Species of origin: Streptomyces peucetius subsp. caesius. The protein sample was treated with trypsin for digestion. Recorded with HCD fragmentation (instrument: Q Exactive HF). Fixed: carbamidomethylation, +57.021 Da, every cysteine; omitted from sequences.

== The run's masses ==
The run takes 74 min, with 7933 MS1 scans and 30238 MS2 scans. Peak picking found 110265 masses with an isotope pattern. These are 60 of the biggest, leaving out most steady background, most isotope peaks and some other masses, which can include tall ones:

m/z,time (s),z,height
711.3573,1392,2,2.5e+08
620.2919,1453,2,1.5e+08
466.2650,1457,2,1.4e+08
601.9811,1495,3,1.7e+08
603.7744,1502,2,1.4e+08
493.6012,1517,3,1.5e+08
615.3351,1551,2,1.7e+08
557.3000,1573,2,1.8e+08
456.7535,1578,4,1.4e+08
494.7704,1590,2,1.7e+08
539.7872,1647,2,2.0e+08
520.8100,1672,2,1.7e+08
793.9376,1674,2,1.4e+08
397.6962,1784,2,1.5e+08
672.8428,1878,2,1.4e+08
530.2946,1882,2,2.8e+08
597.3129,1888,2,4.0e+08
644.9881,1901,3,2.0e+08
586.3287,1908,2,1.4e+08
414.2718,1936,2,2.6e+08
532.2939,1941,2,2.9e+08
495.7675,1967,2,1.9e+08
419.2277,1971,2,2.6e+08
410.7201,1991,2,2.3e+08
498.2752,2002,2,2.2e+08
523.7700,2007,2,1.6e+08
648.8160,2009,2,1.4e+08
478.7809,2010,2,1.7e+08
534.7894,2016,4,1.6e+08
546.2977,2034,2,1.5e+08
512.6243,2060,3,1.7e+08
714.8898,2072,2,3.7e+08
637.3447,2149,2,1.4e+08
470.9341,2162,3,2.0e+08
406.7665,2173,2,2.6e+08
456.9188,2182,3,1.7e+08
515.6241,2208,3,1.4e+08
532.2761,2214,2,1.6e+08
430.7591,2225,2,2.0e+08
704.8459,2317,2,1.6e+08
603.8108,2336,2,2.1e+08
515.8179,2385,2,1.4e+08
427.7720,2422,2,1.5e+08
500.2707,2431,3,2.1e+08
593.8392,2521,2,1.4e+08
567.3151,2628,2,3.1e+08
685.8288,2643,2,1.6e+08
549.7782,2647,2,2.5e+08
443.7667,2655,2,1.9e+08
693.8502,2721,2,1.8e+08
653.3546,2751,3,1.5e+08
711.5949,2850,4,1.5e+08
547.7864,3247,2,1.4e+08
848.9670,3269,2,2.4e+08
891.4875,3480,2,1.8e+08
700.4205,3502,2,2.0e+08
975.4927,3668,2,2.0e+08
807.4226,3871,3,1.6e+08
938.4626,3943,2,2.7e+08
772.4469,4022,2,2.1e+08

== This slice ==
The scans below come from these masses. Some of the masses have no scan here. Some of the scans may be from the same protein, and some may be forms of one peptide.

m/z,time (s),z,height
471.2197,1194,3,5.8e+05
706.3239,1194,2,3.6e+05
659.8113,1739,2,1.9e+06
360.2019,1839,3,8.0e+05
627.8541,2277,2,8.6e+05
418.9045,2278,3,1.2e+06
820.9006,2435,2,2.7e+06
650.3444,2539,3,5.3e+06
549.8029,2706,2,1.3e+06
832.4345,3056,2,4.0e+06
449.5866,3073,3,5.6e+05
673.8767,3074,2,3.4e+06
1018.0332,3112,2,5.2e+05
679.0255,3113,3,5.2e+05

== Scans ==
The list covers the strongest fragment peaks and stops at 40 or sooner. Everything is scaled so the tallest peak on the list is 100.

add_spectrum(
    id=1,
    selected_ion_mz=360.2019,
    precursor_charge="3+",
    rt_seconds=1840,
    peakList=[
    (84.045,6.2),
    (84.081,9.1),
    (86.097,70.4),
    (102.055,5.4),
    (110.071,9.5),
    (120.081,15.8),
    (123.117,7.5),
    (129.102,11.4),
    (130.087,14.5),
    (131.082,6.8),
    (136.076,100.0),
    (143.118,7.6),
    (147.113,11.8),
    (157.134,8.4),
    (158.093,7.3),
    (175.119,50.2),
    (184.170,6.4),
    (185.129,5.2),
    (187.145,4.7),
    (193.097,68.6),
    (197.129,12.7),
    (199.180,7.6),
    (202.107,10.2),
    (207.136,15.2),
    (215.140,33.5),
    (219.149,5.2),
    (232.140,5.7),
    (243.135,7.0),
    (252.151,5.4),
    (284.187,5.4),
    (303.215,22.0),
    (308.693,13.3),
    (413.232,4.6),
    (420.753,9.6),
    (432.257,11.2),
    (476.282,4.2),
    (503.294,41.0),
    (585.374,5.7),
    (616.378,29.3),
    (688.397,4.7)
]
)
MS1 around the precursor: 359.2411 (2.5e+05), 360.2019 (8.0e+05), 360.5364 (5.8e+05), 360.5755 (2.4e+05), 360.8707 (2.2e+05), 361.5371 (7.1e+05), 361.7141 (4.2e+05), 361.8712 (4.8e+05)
Shortlist: {"GYELLAEKR": "very high"}
From: DNA topoisomerase 1 (topA, A0ABY6I9D3)
Annotation: {"y1": 175.119, "y2": 303.215, "y3": 432.257, "y4": 503.294, "y4++": 252.151, "y5": 616.378, "y5++": 308.693, "y1-NH3": 158.093, "y7-H2O++": 420.753, "a2": 193.097, "int. LA-CO": 157.134, "int. LA": 185.129, "int. EL-CO": 215.140, "int. EL": 243.135, "imm. E-H2O": 84.045, "imm. K-NH3": 84.081, "imm. L/I": 86.097, "imm. E": 102.055, "imm. Y": 136.076}

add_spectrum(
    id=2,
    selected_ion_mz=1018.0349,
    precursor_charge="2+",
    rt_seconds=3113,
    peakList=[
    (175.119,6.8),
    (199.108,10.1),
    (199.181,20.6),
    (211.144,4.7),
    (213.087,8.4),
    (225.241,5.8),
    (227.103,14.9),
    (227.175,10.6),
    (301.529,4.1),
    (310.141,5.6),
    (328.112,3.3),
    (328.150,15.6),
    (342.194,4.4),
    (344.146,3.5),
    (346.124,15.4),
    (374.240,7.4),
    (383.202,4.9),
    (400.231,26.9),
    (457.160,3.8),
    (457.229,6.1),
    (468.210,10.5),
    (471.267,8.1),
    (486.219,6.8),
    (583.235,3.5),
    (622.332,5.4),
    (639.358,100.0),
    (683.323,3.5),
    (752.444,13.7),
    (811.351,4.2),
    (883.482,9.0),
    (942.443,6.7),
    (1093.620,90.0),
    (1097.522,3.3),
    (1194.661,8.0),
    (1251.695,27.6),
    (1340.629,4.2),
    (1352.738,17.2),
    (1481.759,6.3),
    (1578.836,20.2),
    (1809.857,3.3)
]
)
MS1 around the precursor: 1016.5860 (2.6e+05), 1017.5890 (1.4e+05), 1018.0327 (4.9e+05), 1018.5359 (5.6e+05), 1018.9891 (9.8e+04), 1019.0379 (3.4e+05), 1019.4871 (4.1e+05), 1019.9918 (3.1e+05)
Shortlist: {"IIDDPETGTPLMIPAAPQR": "very high"}
Annotation: {"y1": 175.119, "y3": 400.231, "y4": 471.267, "y6": 639.358, "y7": 752.444, "y8": 883.482, "y10": 1093.620, "y11": 1194.661, "y12": 1251.695, "y13": 1352.738, "y15": 1578.836, "b2": 227.175, "b4": 457.229, "b6": 683.323, "b9": 942.443, "y3-NH3": 383.202, "y6-NH3": 622.332, "a2": 199.181, "int. TP": 199.108, "int. PL": 211.144, "int. DP": 213.087, "int. PE": 227.103, "int. PET-H2O": 310.141, "int. DDP": 328.112, "int. PET": 328.150, "int. IDD": 344.146, "int. DDPE": 457.160, "int. PETGT": 486.219}

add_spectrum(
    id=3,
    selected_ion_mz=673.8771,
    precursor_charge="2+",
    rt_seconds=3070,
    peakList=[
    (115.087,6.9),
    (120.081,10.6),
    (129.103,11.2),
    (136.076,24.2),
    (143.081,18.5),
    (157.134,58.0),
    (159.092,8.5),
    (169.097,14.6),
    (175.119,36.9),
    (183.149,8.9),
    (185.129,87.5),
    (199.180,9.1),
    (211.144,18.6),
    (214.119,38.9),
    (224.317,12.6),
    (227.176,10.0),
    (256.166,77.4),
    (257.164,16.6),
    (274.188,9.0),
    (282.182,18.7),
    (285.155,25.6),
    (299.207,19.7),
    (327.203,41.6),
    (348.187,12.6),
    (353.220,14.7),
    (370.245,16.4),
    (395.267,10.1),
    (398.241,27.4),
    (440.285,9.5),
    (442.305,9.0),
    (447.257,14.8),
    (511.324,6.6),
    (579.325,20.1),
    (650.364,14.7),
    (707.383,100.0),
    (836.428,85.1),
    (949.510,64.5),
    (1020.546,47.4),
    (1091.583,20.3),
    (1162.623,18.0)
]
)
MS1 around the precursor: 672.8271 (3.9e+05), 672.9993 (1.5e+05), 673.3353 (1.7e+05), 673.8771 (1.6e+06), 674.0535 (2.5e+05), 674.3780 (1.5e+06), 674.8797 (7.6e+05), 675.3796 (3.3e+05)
Shortlist: {"ALAAALEGASFAVR": "very high"}
From: DNA topoisomerase 1 (topA, A0ABY6I9D3)
Annotation: {"y1": 175.119, "y2": 274.188, "y5": 579.325, "y6": 650.364, "y7": 707.383, "y8": 836.428, "y9": 949.510, "y10": 1020.546, "y11": 1091.583, "y12": 1162.623, "b2": 185.129, "b3": 256.166, "b4": 327.203, "b5": 398.241, "b6": 511.324, "y2-NH3": 257.164, "a2": 157.134, "a4": 299.207, "a5": 370.245, "int. AA-CO": 115.087, "int. AA": 143.081, "int. AAA": 214.119, "imm. F": 120.081}

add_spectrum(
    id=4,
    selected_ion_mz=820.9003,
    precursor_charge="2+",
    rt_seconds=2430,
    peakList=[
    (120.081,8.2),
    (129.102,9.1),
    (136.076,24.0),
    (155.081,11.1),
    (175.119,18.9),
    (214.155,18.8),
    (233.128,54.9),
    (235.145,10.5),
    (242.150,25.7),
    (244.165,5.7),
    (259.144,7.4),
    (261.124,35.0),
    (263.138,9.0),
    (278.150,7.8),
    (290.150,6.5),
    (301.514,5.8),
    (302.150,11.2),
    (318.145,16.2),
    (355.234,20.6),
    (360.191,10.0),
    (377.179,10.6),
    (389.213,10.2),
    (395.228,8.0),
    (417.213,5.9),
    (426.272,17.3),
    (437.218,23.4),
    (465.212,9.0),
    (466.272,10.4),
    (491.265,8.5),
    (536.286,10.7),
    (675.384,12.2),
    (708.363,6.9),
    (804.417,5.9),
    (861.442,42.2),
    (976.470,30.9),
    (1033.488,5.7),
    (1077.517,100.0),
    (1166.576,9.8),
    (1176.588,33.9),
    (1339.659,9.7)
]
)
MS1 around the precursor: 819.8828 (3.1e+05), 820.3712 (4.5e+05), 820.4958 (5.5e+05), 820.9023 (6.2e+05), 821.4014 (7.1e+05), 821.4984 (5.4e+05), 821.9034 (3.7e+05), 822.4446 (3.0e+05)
Shortlist: {"FGPYVTDGETNATLR": "very high"}
From: DNA topoisomerase 1 (topA, A0ABY6I9D3)
Annotation: {"y1": 175.119, "y6": 675.384, "y7": 804.417, "y8": 861.442, "y9": 976.470, "y10": 1077.517, "y11": 1176.588, "y12": 1339.659, "b3": 302.150, "b4": 465.212, "a4": 437.218, "int. GP": 155.081, "int. PY-CO": 233.128, "int. YV-CO": 235.145, "int. PY": 261.124, "int. YV": 263.138, "int. GPY": 318.145, "int. PYV": 360.191, "int. GPYV": 417.213, "imm. F": 120.081, "imm. Y": 136.076}

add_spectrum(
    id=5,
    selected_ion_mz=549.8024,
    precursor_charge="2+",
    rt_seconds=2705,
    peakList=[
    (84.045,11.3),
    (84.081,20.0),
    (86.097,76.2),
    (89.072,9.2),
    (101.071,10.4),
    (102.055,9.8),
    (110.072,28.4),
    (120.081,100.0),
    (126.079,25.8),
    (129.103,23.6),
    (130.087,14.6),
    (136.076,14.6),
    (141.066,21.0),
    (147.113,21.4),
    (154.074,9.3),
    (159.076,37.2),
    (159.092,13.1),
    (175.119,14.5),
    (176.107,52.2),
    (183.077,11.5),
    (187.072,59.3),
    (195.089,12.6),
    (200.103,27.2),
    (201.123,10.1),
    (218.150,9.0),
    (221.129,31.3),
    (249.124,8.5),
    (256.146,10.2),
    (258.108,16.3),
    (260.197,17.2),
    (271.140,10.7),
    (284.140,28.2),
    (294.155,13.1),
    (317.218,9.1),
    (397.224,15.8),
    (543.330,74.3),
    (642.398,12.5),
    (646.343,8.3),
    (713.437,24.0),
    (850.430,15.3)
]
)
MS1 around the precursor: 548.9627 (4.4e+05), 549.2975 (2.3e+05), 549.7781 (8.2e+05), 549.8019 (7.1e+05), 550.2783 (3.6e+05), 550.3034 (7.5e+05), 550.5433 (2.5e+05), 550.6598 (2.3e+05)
Shortlist: {"GEAQAVPWLK": "very high"}
From: DNA topoisomerase 1 (topA, A0ABY6I9D3)
Annotation: {"y1": 147.113, "y2": 260.197, "y4": 543.330, "y5": 642.398, "y6": 713.437, "b2": 187.072, "b3": 258.108, "y1-H2O": 129.103, "y1-NH3": 130.087, "a2": 159.076, "int. AQA": 271.140, "int. PWL": 397.224, "imm. E-H2O": 84.045, "imm. K-NH3": 84.081, "imm. L/I": 86.097, "imm. Q": 101.071, "imm. E": 102.055, "imm. W": 159.092}

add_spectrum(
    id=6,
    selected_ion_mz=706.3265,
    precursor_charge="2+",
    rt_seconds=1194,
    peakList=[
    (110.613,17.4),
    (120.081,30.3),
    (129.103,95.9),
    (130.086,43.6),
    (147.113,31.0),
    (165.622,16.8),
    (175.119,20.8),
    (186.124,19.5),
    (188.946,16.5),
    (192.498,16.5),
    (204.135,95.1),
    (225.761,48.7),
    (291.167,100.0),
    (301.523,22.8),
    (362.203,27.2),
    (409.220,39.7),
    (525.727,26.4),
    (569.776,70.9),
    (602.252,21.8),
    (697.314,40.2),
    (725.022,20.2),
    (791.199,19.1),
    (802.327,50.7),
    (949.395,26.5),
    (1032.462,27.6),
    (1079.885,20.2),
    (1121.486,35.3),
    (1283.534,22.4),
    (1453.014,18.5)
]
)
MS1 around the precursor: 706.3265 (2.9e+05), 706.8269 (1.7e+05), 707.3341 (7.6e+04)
Shortlist: {"ASDGRDAEFTASGK": "very high"}
From: DNA topoisomerase 1 (topA, A0ABY6I9D3)
Annotation: {"y1": 147.113, "y2": 204.135, "y3": 291.167, "y4": 362.203, "y11++": 569.776, "b6": 602.252, "b8": 802.327, "b9": 949.395, "b10++": 525.727, "b11": 1121.486, "y1-H2O": 129.103, "y1-NH3": 130.086, "y2-H2O": 186.124, "precursor-H2O++": 697.314, "imm. F": 120.081}

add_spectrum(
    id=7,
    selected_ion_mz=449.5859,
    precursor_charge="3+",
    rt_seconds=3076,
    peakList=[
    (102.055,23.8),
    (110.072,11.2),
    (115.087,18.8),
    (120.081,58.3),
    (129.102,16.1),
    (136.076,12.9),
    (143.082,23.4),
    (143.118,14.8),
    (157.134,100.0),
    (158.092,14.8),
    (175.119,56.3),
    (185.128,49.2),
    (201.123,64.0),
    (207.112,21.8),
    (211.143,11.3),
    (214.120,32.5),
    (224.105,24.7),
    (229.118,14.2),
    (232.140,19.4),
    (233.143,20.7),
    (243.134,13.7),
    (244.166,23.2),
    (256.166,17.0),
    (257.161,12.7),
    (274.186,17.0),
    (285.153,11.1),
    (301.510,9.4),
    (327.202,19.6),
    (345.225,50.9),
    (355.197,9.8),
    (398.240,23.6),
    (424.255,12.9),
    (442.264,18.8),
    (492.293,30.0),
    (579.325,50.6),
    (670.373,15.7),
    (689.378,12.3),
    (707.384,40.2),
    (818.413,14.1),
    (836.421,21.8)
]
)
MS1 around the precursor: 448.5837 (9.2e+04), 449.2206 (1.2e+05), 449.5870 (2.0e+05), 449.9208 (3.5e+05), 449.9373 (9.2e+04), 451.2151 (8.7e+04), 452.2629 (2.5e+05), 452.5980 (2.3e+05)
The same neutral mass as scan 3, at another charge and at about the same time. Shared peaks include that scan's b3, b4, b5, y1, y2, y5, y7 and y8.
Shortlist: {"ALAAALEGASFAVR": "very high"}
From: DNA topoisomerase 1 (topA, A0ABY6I9D3)
Annotation: {"y1": 175.119, "y2": 274.186, "y3": 345.225, "y4": 492.293, "y5": 579.325, "y7": 707.384, "y8": 836.421, "b2": 185.128, "b3": 256.166, "b4": 327.202, "b5": 398.240, "y1-NH3": 158.092, "y2-NH3": 257.161, "y7-H2O": 689.378, "y8-H2O": 818.413, "a2": 157.134, "int. AA-CO": 115.087, "int. AA": 143.082, "int. AAA": 214.120, "int. LE": 243.134, "imm. E": 102.055, "imm. F": 120.081}

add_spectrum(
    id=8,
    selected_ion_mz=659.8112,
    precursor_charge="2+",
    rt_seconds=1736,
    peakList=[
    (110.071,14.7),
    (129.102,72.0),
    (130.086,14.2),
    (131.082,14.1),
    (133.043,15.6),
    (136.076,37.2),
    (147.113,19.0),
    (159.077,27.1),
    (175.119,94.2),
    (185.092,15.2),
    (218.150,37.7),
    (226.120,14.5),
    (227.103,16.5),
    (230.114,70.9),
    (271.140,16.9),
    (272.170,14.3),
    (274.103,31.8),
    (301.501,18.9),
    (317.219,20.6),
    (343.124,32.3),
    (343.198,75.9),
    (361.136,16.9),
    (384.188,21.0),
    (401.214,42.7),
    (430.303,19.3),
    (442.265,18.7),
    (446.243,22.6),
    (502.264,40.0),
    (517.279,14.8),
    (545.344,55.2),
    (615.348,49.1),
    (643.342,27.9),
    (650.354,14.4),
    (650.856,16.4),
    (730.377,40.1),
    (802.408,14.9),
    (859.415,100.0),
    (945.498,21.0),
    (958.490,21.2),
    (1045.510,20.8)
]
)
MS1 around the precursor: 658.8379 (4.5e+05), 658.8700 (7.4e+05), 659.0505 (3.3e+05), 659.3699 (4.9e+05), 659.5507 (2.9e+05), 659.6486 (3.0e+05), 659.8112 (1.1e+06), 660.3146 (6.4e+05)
Shortlist: {"TGDSVEDITPER": "very high"}
From: DNA topoisomerase 1 (topA, A0ABY6I9D3)
Annotation: {"y1": 175.119, "y3": 401.214, "y4": 502.264, "y5": 615.348, "y6": 730.377, "y7": 859.415, "y8": 958.490, "y9": 1045.510, "b2": 159.077, "b3": 274.103, "b4": 361.136, "y3-NH3": 384.188, "b4-H2O": 343.124, "a2": 131.082, "int. PE": 227.103}

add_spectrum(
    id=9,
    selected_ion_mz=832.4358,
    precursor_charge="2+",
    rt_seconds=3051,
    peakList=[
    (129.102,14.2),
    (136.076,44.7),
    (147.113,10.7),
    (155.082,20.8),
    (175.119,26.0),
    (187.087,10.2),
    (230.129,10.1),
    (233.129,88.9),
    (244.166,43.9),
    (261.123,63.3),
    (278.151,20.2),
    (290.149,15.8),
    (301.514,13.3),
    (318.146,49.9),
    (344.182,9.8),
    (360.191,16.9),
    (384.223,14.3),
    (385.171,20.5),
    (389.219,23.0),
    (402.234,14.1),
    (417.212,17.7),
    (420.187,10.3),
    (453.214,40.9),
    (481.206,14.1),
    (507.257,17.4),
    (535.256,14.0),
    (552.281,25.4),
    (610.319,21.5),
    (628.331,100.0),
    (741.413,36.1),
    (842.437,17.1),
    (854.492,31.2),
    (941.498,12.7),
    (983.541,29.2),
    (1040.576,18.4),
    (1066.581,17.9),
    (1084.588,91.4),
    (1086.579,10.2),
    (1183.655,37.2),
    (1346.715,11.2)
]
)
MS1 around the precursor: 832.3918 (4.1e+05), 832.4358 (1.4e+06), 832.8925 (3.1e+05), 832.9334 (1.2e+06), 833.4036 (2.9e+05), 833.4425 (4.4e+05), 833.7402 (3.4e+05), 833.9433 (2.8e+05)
Shortlist: {"YGPYVTEILPEGTPK": "very high"}
From: DNA topoisomerase 1 (topA, A0ABY6I9D3)
Annotation: {"y1": 147.113, "y2": 244.166, "y4": 402.234, "y6": 628.331, "y7": 741.413, "y8": 854.492, "y9": 983.541, "y10": 1084.588, "y11": 1183.655, "y12": 1346.715, "b3": 318.146, "b4": 481.206, "y1-H2O": 129.102, "y4-H2O": 384.223, "y6-H2O": 610.319, "y10-H2O": 1066.581, "a3": 290.149, "a4": 453.214, "int. GP": 155.082, "int. PY-CO": 233.129, "int. PY": 261.123, "int. TEI": 344.182, "int. PYV": 360.191, "int. PEGT": 385.171, "int. GPYV": 417.212, "imm. Y": 136.076}

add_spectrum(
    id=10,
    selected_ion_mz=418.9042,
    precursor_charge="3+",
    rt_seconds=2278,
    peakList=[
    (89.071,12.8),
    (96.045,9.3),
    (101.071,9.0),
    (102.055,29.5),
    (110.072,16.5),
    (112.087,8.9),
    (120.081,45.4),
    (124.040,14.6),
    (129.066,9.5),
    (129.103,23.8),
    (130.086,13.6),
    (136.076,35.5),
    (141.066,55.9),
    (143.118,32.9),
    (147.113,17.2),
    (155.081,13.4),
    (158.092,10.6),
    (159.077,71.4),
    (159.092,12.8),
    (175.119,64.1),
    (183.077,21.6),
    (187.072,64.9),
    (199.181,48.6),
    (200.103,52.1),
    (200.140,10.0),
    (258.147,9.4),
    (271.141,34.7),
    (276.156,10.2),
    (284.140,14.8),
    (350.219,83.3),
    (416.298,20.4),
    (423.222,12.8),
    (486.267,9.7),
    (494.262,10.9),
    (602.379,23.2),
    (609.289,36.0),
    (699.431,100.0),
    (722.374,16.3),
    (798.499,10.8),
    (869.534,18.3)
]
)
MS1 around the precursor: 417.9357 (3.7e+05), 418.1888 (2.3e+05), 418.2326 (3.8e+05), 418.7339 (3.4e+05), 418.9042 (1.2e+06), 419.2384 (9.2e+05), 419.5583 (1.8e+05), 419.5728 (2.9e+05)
Against scan 5, the neutral mass is about 156.10 Da heavier. Recurring here: that scan's b2. Moved by the same mass: scan 5's y2 to 416.298 (y3 here), y4 to 699.431 (y5 here), y5 to 798.499 (y6 here), y6 to 869.534 (y7 here).
Shortlist: {"GEAQAVPWLKR": "very high"}
From: DNA topoisomerase 1 (topA, A0ABY6I9D3)
Annotation: {"y1": 175.119, "y3": 416.298, "y4": 602.379, "y5": 699.431, "y5++": 350.219, "y6": 798.499, "y7": 869.534, "b2": 187.072, "y1-NH3": 158.092, "y3-NH3++": 200.140, "a2": 159.077, "int. AQ": 200.103, "int. AQA": 271.141, "int. PW": 284.140, "imm. Q": 101.071, "imm. E": 102.055, "imm. R-NH3": 112.087, "imm. W": 159.092}

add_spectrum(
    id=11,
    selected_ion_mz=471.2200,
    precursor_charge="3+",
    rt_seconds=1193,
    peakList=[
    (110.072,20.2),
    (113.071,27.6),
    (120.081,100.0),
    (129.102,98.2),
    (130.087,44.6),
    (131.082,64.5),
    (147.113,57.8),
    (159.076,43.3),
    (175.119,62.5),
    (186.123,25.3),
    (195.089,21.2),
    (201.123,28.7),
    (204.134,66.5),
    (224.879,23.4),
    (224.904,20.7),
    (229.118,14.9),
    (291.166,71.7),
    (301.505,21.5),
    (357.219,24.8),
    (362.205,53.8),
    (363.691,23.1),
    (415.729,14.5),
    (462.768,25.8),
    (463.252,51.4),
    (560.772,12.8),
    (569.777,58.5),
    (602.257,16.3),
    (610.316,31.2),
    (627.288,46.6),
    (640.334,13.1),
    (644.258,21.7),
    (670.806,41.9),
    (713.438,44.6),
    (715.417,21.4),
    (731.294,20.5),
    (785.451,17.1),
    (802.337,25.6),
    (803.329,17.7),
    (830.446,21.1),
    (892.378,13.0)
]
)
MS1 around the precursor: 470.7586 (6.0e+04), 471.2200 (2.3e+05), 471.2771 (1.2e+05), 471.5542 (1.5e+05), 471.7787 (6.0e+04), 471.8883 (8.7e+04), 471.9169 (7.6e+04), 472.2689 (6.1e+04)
Same neutral mass as scan 6, in a different charge state and at about the same time. The peaks in common include scan 6's b6, b8, y1, y2, y3, y4 and y11++.
Shortlist: {"ASDGRDAEFTASGK": "very high"}
From: DNA topoisomerase 1 (topA, A0ABY6I9D3)
Annotation: {"y1": 147.113, "y2": 204.134, "y3": 291.166, "y4": 362.205, "y5": 463.252, "y6": 610.316, "y11++": 569.777, "y12++": 627.288, "y13++": 670.806, "b2": 159.076, "b6": 602.257, "b8": 802.337, "y1-H2O": 129.102, "y1-NH3": 130.087, "y2-H2O": 186.123, "y11-H2O++": 560.772, "a2": 131.082, "imm. F": 120.081}

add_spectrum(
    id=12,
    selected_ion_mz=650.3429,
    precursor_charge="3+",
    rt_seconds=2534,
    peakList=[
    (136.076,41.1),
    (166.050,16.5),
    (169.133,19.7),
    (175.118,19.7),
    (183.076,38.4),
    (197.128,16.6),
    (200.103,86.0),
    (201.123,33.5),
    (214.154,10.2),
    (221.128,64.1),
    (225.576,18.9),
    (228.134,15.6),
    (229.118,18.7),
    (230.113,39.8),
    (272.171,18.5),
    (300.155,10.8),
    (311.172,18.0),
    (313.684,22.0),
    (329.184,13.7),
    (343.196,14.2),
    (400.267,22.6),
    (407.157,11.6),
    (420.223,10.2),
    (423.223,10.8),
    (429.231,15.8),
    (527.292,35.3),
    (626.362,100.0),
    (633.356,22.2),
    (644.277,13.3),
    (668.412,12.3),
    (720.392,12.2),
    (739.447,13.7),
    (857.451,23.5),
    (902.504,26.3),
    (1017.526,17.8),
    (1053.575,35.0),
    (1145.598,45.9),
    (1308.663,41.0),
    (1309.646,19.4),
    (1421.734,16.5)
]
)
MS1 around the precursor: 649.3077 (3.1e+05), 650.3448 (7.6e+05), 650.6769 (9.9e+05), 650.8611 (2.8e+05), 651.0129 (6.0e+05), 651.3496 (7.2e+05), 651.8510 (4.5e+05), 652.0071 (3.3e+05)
Shortlist: {"AQVTQLYGADYLPEKPR": "very high"}
From: DNA topoisomerase 1 (topA, A0ABY6I9D3)
Annotation: {"y1": 175.118, "y2": 272.171, "y3": 400.267, "y5": 626.362, "y5++": 313.684, "y6": 739.447, "y7": 902.504, "y8": 1017.526, "y10": 1145.598, "y11": 1308.663, "y12": 1421.734, "b2": 200.103, "b2-NH3": 183.076, "int. VT": 201.123, "int. QV": 228.134, "int. TQ": 230.113, "int. QVT-H2O": 311.172, "int. QVT": 329.184, "int. TQL": 343.196, "int. YGAD": 407.157, "imm. Y": 136.076}

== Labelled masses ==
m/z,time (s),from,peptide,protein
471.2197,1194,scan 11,ASDGRDAEFTASGK,topA
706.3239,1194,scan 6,ASDGRDAEFTASGK,topA
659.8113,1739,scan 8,TGDSVEDITPER,topA
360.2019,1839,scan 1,GYELLAEKR,topA
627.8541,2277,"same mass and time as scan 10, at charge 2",GEAQAVPWLKR,topA
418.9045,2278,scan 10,GEAQAVPWLKR,topA
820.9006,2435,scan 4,FGPYVTDGETNATLR,topA
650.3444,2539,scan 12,AQVTQLYGADYLPEKPR,topA
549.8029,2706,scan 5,GEAQAVPWLK,topA
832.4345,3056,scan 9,YGPYVTEILPEGTPK,topA
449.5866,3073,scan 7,ALAAALEGASFAVR,topA
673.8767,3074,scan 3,ALAAALEGASFAVR,topA
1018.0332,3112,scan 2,IIDDPETGTPLMIPAAPQR,-
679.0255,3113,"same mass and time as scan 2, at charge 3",IIDDPETGTPLMIPAAPQR,-

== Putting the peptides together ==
- Scans 1, 3, 4, 5, 6, 7, 8, 9, 10, 11 and 12: 9 peptides of DNA topoisomerase 1 (topA, A0ABY6I9D3). These scans cover residues 271-284, 352-368, 435-448, 583-593, 713-727 and 846-881 of its 941 residues.